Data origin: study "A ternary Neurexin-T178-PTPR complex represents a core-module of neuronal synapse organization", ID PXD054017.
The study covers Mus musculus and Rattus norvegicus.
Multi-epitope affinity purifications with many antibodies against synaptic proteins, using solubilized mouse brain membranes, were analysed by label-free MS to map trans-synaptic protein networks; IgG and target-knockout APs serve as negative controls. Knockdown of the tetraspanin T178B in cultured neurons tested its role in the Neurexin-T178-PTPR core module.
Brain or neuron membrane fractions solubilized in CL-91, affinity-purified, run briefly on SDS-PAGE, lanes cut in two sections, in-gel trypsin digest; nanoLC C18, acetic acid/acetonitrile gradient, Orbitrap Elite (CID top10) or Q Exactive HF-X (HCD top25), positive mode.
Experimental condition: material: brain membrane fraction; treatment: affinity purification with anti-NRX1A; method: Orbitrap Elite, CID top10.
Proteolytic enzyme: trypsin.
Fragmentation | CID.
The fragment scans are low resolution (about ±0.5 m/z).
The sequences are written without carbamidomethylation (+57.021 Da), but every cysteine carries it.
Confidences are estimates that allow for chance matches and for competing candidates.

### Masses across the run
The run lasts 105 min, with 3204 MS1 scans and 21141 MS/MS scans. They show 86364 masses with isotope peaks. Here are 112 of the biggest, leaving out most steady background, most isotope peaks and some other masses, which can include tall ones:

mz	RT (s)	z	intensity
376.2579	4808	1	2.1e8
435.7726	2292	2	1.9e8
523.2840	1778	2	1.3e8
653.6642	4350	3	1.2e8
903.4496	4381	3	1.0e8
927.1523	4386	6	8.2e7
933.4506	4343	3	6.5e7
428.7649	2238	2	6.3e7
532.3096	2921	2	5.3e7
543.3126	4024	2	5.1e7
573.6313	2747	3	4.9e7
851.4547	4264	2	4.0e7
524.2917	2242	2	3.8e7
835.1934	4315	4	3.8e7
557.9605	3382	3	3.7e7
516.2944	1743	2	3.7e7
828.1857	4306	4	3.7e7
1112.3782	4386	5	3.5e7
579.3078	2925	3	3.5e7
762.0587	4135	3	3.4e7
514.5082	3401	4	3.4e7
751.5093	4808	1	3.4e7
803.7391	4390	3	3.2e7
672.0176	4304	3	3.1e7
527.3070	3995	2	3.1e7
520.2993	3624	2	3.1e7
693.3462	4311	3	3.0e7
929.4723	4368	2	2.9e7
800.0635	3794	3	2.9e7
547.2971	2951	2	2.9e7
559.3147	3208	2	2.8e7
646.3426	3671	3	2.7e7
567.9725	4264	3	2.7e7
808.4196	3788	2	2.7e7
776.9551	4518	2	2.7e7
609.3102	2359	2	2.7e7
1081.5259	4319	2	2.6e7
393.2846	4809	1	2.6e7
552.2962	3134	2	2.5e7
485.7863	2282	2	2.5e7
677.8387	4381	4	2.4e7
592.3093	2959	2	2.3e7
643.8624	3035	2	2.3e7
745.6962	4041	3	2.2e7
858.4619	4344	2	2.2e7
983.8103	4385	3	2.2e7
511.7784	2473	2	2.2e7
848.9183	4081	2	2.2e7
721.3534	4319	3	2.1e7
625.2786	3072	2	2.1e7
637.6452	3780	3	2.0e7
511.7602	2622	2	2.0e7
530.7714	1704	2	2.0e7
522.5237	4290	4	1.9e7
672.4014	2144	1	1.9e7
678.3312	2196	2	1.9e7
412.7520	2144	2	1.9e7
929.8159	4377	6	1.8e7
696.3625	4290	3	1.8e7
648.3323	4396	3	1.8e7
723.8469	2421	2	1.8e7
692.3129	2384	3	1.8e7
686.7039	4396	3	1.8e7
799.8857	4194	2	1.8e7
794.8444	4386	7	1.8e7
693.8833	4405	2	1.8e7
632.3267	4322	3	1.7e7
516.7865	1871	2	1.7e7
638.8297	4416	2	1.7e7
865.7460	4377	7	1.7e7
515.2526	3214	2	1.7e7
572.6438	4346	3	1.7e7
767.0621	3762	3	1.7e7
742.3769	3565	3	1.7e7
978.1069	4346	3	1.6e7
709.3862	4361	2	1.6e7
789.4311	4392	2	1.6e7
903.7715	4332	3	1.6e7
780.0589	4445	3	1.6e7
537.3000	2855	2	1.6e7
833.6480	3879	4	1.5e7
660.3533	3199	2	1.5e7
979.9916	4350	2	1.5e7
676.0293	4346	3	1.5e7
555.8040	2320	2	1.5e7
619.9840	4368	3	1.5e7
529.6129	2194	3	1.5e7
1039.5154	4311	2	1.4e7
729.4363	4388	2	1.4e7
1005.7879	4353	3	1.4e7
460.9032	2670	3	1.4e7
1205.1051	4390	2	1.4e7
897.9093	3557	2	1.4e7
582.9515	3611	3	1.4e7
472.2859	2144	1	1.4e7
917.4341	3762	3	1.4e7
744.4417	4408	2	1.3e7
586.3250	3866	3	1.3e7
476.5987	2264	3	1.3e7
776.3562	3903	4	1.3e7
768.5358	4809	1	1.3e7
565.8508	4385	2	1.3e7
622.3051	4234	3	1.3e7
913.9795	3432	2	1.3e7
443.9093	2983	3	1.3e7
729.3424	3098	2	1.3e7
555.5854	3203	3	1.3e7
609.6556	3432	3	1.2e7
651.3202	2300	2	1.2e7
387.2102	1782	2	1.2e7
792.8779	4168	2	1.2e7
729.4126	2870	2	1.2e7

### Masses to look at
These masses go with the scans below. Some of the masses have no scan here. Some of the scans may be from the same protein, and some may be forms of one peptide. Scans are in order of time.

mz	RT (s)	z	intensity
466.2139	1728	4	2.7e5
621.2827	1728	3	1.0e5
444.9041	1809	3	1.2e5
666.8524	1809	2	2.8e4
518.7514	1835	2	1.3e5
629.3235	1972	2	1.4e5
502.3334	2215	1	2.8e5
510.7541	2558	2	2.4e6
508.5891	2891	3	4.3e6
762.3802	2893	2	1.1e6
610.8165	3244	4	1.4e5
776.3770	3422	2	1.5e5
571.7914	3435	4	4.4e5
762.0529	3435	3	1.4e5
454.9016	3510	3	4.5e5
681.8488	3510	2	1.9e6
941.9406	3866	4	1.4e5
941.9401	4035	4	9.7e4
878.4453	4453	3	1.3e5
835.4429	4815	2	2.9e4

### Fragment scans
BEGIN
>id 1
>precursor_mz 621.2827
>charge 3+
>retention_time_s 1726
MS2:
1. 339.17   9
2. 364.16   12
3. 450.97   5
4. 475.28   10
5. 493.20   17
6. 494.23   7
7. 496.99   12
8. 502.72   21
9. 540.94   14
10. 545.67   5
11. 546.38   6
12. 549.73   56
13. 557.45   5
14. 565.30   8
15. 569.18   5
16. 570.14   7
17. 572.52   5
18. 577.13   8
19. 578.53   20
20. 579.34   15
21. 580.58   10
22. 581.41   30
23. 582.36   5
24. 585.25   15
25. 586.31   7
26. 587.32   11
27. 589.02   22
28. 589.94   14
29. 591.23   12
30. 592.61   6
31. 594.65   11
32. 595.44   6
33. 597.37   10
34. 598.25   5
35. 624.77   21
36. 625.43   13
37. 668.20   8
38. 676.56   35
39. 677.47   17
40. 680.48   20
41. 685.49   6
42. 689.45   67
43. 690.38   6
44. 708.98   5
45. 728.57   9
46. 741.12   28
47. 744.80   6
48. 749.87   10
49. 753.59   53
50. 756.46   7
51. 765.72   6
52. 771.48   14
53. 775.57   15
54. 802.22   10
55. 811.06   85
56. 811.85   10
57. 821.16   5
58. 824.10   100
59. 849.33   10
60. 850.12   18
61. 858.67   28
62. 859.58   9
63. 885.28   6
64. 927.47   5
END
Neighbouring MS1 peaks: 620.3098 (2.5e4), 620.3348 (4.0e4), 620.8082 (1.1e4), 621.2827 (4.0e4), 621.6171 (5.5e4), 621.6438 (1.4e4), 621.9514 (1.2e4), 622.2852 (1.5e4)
Ion assignments: 811.06 = y13(2+), 689.45 = y11(2+), 549.73 = b9(2+), 753.59 = y12(2+), 676.56 = b11-H2O(2+), 858.67 = b14(2+) or y14-H2O(2+), 624.77 = y10(2+), 493.20 = y4, 540.94 = b9-H2O(2+) or y13(3+), 364.16 = y3, 591.23 = y5-NH3, 475.28 = y4-H2O, 597.37 = b5-NH3, 749.87 = b12(2+), 339.17 = b3-H2O, 494.23 = y4 13C, 545.67 = y8(2+), 927.47 = y7
Match: QLDKEASYYRDECGK
Match confidence: 99%
Protein: ERC protein 2 (Erc2, Q6PH08)

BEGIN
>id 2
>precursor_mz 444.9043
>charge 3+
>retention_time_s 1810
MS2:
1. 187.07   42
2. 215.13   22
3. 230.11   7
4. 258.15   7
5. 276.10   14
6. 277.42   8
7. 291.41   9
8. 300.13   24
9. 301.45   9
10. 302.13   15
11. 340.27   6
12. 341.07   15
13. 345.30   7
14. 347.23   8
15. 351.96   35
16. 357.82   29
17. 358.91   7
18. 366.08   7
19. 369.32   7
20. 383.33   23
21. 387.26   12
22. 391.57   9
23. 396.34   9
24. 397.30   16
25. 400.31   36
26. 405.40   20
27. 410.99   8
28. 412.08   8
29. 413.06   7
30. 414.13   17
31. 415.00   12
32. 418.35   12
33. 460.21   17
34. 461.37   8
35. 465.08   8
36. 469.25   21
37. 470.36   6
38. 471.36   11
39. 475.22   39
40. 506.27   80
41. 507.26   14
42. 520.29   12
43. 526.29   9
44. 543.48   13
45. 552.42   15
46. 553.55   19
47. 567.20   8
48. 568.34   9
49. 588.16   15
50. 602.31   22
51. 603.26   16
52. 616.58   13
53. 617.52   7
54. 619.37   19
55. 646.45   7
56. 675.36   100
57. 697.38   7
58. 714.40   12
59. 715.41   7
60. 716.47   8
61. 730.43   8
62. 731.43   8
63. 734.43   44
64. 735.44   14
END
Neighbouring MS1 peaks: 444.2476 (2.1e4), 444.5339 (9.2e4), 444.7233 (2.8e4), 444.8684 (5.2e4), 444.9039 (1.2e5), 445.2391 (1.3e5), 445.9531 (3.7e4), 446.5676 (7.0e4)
Ion assignments: 506.27 = y4, 734.43 = y6, 357.82 = b6(2+), 300.13 = b5(2+), 619.37 = y5, 552.42 = y9(2+), 507.26 = y4 13C, 276.10 = y2, 735.44 = y6 13C, 616.58 = y10(2+), 714.40 = b6, 387.26 = y3-H2O, 471.36 = b4, 230.11 = b2, 715.41 = b6 13C, 697.38 = b6-NH3, 258.15 = y2-H2O, 340.27 = b3-H2O
Match: TKQLQDLTEEK
Match confidence: 99%
Protein: ERC protein 2 (Erc2, Q6PH08)

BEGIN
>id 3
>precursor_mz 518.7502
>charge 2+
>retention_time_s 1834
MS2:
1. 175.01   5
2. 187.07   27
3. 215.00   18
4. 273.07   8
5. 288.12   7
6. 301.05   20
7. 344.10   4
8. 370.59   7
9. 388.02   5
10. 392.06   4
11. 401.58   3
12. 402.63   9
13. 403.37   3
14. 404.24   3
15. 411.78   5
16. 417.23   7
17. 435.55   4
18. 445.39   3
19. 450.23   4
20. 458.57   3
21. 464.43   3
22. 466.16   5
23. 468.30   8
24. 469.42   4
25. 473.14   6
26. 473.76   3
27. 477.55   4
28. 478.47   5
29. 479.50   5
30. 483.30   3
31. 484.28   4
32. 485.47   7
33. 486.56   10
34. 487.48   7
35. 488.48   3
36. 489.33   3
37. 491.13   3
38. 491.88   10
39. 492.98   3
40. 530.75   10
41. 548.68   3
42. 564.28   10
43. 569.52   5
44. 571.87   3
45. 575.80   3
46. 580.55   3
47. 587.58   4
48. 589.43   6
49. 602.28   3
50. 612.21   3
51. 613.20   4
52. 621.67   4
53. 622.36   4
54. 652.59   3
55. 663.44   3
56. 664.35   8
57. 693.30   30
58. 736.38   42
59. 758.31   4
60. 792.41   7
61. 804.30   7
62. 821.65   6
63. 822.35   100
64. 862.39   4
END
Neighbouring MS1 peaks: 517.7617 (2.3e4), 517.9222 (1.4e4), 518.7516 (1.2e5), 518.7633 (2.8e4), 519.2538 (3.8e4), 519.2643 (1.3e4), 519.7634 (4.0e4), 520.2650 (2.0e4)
Ion assignments: 822.35 = y6, 693.30 = y5, 187.07 = a2, 215.00 = b2, 564.28 = y4, 402.63 = y6-H2O(2+), 468.30 = y7(2+), 288.12 = y2, 804.30 = y6-H2O, 417.23 = y3, 473.14 = b4, 175.01 = y1, 344.10 = b3, 862.39 = b7, 602.28 = b5-H2O
Match: TLEEM[+15.9949]ELR
Match confidence: 99%
Protein: ERC protein 2 (Erc2, Q6PH08) (or a close relative)

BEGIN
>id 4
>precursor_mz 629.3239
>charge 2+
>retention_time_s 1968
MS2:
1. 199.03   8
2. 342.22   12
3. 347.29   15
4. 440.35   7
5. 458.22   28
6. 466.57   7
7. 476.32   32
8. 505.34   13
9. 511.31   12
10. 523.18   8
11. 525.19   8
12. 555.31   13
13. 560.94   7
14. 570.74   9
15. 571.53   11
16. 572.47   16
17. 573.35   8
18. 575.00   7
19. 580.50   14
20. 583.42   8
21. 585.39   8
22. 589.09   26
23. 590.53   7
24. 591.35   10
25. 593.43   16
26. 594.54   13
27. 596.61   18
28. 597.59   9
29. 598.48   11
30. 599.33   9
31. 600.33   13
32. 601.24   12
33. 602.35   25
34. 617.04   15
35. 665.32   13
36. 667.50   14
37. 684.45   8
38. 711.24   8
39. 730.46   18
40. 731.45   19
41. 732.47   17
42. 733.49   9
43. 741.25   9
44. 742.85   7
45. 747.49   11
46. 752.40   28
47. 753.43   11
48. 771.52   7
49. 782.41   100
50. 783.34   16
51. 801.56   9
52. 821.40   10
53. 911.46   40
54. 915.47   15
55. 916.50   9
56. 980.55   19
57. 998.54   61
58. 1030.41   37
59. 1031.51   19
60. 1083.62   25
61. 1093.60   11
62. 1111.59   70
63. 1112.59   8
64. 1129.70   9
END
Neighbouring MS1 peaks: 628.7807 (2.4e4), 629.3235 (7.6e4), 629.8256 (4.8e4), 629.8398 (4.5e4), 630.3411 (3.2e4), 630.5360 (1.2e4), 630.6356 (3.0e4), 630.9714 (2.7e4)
Ion assignments: 782.41 = b7, 1111.59 = b10, 998.54 = b9, 911.46 = b8, 476.32 = y4, 1083.62 = a10, 980.55 = b9-H2O, 730.46 = y6-NH3, 783.34 = b7 13C, 915.47 = y8-NH3, 347.29 = y3, 667.50 = b6, 511.31 = b5, 1093.60 = b10-H2O, 747.49 = y6, 591.35 = y5, 916.50 = y8-NH3 13C, 1112.59 = b10 13C, 440.35 = b4
Match: [-17.0265]-QTLNARDESIK
Match confidence: 99%
Protein: ERC protein 2 (Erc2, Q6PH08) (or a close relative)

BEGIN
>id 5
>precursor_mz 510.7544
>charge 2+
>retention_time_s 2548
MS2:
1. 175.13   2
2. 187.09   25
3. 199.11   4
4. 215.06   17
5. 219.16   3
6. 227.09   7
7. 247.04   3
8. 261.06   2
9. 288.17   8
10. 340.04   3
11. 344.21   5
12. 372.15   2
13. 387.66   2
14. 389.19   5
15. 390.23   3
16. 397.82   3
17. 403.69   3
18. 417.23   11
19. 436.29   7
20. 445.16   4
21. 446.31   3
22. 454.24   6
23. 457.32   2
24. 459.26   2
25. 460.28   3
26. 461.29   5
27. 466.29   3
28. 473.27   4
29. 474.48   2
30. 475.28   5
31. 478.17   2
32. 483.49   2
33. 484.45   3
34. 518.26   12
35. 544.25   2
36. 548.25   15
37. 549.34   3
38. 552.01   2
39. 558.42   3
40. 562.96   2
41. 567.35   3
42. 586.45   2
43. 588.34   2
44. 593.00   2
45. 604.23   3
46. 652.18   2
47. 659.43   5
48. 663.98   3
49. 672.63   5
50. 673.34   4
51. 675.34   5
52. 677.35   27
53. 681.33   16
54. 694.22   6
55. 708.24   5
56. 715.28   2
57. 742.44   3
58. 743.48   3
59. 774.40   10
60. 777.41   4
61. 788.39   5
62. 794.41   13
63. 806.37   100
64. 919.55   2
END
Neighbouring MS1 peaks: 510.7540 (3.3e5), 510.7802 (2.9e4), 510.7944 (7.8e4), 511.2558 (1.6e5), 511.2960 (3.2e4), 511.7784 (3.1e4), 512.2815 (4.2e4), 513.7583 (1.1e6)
Against scan 3, this peptide measures about 15.99 Da lighter. The peaks in common include that scan's b2, b3, b4, y1, y2 and y3. Shifted by that mass: scan 3's y4 to 548.25, y5 to 677.35, y6 to 806.37.
Ion assignments: 806.37 = y6, 677.35 = y5, 187.09 = a2, 215.06 = b2, 548.25 = y4, 417.23 = y3, 288.17 = y2, 344.21 = b3, 788.39 = y6-H2O, 473.27 = b4, 604.23 = b5, 549.34 = y4 13C, 403.69 = y6(2+), 175.13 = y1, 715.28 = b6-H2O
Match: TLEEMELR
Match confidence: 99%
Protein: ERC protein 2 (Erc2, Q6PH08) (or a close relative)

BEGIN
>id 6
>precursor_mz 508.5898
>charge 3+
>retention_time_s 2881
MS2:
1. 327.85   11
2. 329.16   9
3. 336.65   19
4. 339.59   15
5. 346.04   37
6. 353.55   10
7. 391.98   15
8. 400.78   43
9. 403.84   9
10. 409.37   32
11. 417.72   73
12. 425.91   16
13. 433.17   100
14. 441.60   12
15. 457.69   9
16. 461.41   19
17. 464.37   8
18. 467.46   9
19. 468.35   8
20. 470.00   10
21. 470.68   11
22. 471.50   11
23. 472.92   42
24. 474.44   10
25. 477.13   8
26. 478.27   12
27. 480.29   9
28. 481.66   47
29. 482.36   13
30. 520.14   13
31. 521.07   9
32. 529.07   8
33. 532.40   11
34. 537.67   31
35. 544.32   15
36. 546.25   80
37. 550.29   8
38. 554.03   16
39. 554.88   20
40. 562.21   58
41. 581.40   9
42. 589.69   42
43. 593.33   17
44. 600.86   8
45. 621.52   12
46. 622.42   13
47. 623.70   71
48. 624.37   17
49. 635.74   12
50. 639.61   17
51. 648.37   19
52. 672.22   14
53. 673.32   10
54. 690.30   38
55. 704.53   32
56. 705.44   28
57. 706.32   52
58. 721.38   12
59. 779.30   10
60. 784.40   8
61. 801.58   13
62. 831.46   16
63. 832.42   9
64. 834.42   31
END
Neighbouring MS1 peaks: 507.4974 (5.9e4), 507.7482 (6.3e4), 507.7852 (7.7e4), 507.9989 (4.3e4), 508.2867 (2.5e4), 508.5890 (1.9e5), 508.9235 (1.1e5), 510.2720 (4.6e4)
Ion assignments: 433.17 = y4, 546.25 = b9(2+), 417.72 = b7(2+), 562.21 = y5, 706.32 = b6, 481.66 = b8(2+), 589.69 = b10(2+), 690.30 = y6, 346.04 = y3 or y6(2+), 834.42 = b7, 648.37 = y11(2+), 593.33 = b5, 329.16 = y3-NH3
Match: DLNHLLQQESGNR
Match confidence: 99%
Protein: ERC protein 2 (Erc2, Q6PH08)

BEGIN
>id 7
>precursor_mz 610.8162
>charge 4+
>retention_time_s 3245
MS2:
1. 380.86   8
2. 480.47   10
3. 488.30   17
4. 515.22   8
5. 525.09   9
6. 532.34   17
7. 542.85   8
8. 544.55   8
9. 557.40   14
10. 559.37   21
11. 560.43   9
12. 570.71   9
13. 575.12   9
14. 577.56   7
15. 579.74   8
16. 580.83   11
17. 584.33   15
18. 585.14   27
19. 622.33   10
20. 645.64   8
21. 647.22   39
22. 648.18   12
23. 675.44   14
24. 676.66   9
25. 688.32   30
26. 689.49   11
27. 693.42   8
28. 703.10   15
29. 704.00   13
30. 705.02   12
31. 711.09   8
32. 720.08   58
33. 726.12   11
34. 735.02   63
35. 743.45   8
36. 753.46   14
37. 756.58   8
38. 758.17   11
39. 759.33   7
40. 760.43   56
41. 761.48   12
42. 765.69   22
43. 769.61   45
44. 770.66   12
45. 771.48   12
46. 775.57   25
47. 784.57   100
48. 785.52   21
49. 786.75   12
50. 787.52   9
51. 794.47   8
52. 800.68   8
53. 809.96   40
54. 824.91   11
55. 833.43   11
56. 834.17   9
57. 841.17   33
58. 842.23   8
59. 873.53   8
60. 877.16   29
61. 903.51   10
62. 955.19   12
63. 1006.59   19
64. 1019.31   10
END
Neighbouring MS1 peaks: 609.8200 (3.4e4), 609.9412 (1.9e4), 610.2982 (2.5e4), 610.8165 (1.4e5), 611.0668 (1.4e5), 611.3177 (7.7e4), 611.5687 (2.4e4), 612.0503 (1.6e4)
Ion assignments: 784.57 = b14(2+), 735.02 = b13(2+), 720.08 = y12(2+), 760.43 = y6, 769.61 = y13(2+), 647.22 = y5, 841.17 = b15(2+), 688.32 = b6, 877.16 = y15(2+), 559.37 = b5, 488.30 = b4, 532.34 = y4, 761.48 = y6 13C, 648.18 = y5 13C, 955.19 = b17(2+), 833.43 = y14(2+), 689.49 = b6 13C, 903.51 = b8, 1019.31 = b18(2+), 560.43 = b5 13C, 873.53 = y7, 515.22 = y4-NH3, 711.09 = y12-H2O(2+), 380.86 = y6(2+), 743.45 = y6-NH3
Match: RMAEAESQVSHLEVILDQKEK
Match confidence: 99%
Protein: ERC protein 2 (Erc2, Q6PH08)

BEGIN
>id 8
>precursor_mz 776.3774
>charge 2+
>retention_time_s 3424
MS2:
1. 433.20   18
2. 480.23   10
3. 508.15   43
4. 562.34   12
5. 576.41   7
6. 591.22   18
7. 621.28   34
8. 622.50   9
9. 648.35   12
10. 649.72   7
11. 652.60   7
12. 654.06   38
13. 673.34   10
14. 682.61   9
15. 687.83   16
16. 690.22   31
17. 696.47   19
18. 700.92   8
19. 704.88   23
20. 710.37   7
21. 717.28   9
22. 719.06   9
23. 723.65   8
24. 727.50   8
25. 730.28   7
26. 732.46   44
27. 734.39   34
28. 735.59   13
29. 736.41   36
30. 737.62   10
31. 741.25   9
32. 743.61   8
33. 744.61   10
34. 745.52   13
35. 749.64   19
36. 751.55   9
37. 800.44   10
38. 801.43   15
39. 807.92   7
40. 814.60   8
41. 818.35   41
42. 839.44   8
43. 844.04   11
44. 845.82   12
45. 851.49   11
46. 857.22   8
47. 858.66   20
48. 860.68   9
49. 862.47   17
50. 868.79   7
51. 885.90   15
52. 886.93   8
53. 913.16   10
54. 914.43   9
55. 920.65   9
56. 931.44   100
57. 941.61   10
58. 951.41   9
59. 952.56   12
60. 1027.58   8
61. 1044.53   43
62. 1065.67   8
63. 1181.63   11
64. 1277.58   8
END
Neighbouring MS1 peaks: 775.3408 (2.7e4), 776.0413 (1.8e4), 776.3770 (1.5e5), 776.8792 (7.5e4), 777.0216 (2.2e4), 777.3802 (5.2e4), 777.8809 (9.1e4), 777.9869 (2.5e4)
Against scan 6, the neutral mass is about 27.99 Da heavier. Recurring here: scan 6's y4, y5, y6 and y11(2+). Shifted by that mass: scan 6's b5 to 621.28, b6 to 734.39, b7 to 862.47.
Ion assignments: 931.44 = y8, 508.15 = b4, 1044.53 = y9, 818.35 = y7, 621.28 = b5, 734.39 = b6, 690.22 = y6, 704.88 = y12(2+), 433.20 = y4, 862.47 = b7, 562.34 = y5, 648.35 = y11(2+), 1181.63 = y10, 480.23 = a4, 914.43 = y8-NH3, 717.28 = b6-NH3, 1277.58 = y11-H2O, 1027.58 = y9-NH3
Match: [+27.9949]-DLNHLLQQESGNR
Match confidence: 85%
Protein: ERC protein 2 (Erc2, Q6PH08)

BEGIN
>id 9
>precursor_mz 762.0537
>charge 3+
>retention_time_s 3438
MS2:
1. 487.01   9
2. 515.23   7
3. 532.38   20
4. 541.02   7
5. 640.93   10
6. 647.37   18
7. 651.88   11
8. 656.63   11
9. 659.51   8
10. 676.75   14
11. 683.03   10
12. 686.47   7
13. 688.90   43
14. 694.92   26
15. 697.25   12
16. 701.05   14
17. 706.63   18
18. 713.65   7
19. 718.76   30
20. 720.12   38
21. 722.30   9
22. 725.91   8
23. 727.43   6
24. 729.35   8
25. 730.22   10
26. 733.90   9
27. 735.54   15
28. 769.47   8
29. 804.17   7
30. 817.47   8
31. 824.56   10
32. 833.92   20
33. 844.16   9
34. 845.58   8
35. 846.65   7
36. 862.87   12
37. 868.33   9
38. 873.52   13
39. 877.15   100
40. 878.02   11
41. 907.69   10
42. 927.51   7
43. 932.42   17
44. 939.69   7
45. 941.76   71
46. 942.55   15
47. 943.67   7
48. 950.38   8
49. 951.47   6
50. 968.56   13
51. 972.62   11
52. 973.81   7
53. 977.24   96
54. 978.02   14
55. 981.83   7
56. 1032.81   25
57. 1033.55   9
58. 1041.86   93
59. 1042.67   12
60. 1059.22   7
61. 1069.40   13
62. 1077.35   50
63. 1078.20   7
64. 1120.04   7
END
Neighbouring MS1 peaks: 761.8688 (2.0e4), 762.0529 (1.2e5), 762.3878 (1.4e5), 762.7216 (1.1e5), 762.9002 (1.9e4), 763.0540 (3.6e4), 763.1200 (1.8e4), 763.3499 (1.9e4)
Against scan 7, the neutral mass is about 156.10 Da lighter. Shared peaks include scan 7's y4, y5, y7, y12(2+), y13(2+) and y14(2+). Moved by the same mass, divided by the ion's charge: scan 7's b14(2+) to 706.63 (b13(2+) here).
Ion assignments: 877.15 = y15(2+) or b16(2+), 977.24 = y17(2+), 1041.86 = y18(2+), 941.76 = y16(2+), 1077.35 = y19(2+), 720.12 = y12(2+), 718.76 = y19(3+), 694.92 = y18(3+), 532.38 = y4, 833.92 = y14(2+), 647.37 = y5, 706.63 = b13(2+), 676.75 = y11(2+), 873.52 = y7, 972.62 = y8, 651.88 = y17(3+), 730.22 = b7-NH3, 487.01 = y8(2+), 769.47 = y13(2+), 729.35 = b7-H2O, 973.81 = y8 13C
Match: MAEAESQVSHLEVILDQKEK
Match confidence: 99%
Protein: ERC protein 2 (Erc2, Q6PH08)

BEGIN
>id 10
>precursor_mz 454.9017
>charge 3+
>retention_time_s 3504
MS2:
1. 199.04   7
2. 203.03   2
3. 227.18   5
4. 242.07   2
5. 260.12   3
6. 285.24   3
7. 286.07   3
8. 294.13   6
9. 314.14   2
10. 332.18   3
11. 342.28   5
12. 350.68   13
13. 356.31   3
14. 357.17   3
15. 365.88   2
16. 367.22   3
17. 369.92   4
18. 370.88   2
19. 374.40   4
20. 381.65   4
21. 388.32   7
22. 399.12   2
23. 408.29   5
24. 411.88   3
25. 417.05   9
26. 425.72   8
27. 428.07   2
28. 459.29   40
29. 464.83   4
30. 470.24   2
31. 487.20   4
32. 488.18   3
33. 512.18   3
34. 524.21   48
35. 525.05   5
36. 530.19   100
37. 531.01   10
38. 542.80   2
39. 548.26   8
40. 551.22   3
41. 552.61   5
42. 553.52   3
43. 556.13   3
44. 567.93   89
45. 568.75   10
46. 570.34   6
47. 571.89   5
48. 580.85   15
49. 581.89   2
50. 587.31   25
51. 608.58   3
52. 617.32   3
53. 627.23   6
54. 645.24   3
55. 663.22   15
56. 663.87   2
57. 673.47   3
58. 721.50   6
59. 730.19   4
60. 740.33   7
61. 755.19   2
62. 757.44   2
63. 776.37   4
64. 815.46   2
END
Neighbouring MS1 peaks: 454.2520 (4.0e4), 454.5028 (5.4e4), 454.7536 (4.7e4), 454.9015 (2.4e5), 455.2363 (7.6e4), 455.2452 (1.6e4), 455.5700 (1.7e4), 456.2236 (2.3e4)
Ion assignments: 530.19 = y9(2+) or b5-H2O, 459.29 = y4, 587.31 = y5, 580.85 = y10(2+), 663.22 = b6, 350.68 = y6(2+), 417.05 = b4-H2O, 548.26 = b5, 388.32 = y3, 570.34 = y5-NH3, 776.37 = b7, 260.12 = y2, 203.03 = b2, 815.46 = y7
Match: DSTMLDLQAQLK
Match confidence: 99%
Protein: ERC protein 2 (Erc2, Q6PH08)

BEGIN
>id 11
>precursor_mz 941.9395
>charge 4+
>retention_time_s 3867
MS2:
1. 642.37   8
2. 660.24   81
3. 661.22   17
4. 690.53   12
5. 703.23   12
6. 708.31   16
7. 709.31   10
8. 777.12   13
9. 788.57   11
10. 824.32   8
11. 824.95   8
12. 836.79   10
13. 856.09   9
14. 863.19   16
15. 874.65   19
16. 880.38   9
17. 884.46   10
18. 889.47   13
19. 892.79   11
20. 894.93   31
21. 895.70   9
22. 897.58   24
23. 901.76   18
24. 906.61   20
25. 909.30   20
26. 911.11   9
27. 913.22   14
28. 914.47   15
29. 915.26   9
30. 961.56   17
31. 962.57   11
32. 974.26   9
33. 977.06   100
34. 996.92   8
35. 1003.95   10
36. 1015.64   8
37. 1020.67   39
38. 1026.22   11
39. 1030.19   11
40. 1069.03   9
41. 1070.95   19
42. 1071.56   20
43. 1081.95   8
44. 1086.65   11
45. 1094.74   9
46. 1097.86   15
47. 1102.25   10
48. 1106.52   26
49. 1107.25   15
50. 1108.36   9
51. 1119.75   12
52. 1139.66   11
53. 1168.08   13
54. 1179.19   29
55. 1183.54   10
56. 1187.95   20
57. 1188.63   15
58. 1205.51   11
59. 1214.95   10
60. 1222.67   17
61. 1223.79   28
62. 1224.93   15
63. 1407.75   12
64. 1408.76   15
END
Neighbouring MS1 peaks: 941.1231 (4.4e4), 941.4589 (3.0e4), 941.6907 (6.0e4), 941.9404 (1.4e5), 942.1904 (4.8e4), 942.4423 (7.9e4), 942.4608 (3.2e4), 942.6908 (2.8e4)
Ion assignments: 977.06 = y18(2+), 1020.67 = y19(2+), 1223.79 = y23(2+), 1106.52 = y21(2+), 1187.95 = y22(2+), 1070.95 = y20(2+)
Match: TLSM[+15.9949]ENIQSLNAAYATSGPMYLSDHEGVASTTYPK via the M+1 peak
Match confidence: 20%
Runners-up: TLSM[+15.9949]EN[+0.9840]IQSLNAAYATSGPMYLSDHEGVASTTYPK, 20%; TLSM[+15.9949]ENIQ[+0.9840]SLNAAYATSGPMYLSDHEGVASTTYPK, 10%
Protein: ERC protein 2 (Erc2, Q6PH08), if the peptide is right

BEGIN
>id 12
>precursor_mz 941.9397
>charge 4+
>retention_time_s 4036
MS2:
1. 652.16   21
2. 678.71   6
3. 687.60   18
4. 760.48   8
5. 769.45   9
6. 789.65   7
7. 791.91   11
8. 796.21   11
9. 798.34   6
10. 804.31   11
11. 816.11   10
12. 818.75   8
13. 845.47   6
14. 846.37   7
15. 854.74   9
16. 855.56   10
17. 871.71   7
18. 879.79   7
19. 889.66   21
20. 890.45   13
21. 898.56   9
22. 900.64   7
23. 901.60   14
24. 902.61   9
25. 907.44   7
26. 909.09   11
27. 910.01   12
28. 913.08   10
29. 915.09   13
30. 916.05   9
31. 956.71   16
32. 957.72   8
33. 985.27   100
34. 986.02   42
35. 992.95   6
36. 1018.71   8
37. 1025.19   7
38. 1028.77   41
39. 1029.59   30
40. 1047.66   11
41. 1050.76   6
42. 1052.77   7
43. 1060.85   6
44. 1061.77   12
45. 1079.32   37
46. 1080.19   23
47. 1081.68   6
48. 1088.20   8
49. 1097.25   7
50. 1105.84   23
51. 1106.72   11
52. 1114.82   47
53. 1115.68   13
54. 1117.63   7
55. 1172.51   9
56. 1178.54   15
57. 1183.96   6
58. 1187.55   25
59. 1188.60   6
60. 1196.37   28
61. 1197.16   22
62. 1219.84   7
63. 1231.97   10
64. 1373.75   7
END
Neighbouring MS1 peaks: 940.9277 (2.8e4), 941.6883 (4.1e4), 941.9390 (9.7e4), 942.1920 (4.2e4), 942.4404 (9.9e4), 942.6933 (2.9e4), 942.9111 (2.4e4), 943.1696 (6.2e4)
Ion assignments: 985.27 = y18(2+), 1114.82 = y21(2+), 1028.77 = y19(2+), 1079.32 = y20(2+), 1196.37 = y22(2+), 956.71 = y17(2+), 1172.51 = y11-NH3, 898.56 = b17(2+), 1117.63 = b10, 1373.75 = b13
Match: TLSMENIQSLNAAYATSGPM[+15.9949]YLSDHEGVASTTYPK via the M+1 peak
Match confidence: 75%
Runners-up: TLSMENIQSLN[+0.9840]AAYATSGPM[+15.9949]YLSDHEGVASTTYPK, 5%
Protein: ERC protein 2 (Erc2, Q6PH08), if the peptide is right

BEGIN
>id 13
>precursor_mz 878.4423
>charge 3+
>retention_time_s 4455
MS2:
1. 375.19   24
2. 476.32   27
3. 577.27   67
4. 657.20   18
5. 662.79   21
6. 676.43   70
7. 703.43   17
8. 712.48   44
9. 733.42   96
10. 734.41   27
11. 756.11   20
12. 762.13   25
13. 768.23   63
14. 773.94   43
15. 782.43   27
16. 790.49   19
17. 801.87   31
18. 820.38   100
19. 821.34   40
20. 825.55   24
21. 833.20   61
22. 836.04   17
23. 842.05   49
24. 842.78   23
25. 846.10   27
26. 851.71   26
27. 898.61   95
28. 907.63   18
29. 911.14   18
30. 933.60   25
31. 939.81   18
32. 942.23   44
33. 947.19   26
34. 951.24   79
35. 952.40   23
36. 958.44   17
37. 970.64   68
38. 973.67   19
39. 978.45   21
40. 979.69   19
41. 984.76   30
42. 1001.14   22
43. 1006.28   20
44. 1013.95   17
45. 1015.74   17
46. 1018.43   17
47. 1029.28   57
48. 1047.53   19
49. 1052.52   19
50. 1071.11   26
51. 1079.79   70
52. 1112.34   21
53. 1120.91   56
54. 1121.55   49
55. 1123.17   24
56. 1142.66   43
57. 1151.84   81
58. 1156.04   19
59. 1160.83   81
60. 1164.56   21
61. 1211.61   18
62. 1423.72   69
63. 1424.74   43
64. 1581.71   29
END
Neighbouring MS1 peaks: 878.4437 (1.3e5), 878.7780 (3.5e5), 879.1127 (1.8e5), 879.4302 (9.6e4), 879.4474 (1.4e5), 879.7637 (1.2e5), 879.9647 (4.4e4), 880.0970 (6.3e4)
Ion assignments: 820.38 = y8, 733.42 = y7, 898.61 = b17-H2O(2+), 1160.83 = y22(2+), 951.24 = b18(2+) or y18(2+), 1079.79 = b21(2+), 676.43 = y6, 1423.72 = b13, 577.27 = y5, 1029.28 = b20(2+), 842.05 = b16(2+), 712.48 = b13(2+), 1424.74 = b13 13C, 821.34 = y8 13C, 1581.71 = b15, 476.32 = y4, 782.43 = b15-H2O(2+), 734.41 = y7 13C, 375.19 = y3, 1164.56 = b23-H2O(2+), 1112.34 = y21(2+), 662.79 = b12(2+), 756.11 = b14(2+), 1052.52 = y10, 907.63 = b17(2+), 657.20 = b6-H2O
Match: [+27.9949]-LATPTYGDLNHLVSATMSGVTTSLR
Match confidence: 60%
Runners-up: LAT[+27.9949]PTYGDLNHLVSATMSGVTTSLR, 15%
Protein: Tubulin beta-3 chain (Tubb3, Q9ERD7), if the peptide is right

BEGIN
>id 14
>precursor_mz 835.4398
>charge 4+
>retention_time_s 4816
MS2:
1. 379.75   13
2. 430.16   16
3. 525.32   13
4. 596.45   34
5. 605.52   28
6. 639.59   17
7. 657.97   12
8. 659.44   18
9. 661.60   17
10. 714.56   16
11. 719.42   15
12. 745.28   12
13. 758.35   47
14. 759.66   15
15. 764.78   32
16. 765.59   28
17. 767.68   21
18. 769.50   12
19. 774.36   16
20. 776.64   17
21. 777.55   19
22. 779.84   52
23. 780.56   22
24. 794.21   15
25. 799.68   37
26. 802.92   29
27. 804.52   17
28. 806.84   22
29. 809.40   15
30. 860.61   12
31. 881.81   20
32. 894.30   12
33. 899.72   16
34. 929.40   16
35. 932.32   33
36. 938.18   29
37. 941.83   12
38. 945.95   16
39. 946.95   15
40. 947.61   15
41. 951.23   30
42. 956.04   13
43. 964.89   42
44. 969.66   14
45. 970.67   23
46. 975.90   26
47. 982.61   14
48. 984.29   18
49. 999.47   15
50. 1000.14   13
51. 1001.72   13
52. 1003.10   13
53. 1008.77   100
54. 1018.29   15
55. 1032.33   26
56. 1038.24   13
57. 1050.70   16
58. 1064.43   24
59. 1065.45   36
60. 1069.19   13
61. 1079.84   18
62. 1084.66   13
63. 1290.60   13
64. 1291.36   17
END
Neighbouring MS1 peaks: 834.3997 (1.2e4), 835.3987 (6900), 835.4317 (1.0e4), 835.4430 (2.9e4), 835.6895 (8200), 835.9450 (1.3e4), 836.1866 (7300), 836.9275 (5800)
Ion assignments: -
Match: no peptide assigned

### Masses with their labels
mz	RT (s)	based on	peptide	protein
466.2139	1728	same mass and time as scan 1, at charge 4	QLDKEASYYRDECGK	Erc2
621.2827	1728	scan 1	QLDKEASYYRDECGK	Erc2
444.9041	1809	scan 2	TKQLQDLTEEK	Erc2
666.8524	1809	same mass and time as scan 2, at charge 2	TKQLQDLTEEK	Erc2
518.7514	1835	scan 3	TLEEM[+15.9949]ELR	Erc2 (or a close relative)
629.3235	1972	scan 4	[-17.0265]-QTLNARDESIK	Erc2 (or a close relative)
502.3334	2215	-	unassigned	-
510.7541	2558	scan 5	TLEEMELR	Erc2 (or a close relative)
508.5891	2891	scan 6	DLNHLLQQESGNR	Erc2
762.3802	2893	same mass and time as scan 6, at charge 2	DLNHLLQQESGNR	Erc2
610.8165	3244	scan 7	RMAEAESQVSHLEVILDQKEK	Erc2
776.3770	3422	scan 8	[+27.9949]-DLNHLLQQESGNR	Erc2
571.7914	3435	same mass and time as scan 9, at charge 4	MAEAESQVSHLEVILDQKEK	Erc2
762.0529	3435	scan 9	MAEAESQVSHLEVILDQKEK	Erc2
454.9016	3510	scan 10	DSTMLDLQAQLK	Erc2
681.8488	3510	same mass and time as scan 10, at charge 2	DSTMLDLQAQLK	Erc2
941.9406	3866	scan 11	TLSM[+15.9949]ENIQSLNAAYATSGPMYLSDHEGVASTTYPK via the M+1 peak (only a guess)	Erc2, if the peptide is right
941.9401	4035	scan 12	TLSMENIQSLNAAYATSGPM[+15.9949]YLSDHEGVASTTYPK via the M+1 peak (uncertain)	Erc2, if the peptide is right
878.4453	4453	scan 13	[+27.9949]-LATPTYGDLNHLVSATMSGVTTSLR (uncertain)	Tubb3, if the peptide is right
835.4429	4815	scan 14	unassigned	-

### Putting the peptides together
- Scans 1, 2, 3, 4, 5, 6, 7, 8, 9 and 10: 8 peptides of ERC protein 2 (Erc2, Q6PH08). These scans cover residues 144-155, 237-249, 283-290, 296-306, 331-351, 510-520 and 707-721 of its 957 residues. 2 of the peptides could also come from a close relative. Scans 11 and 12 may belong here too.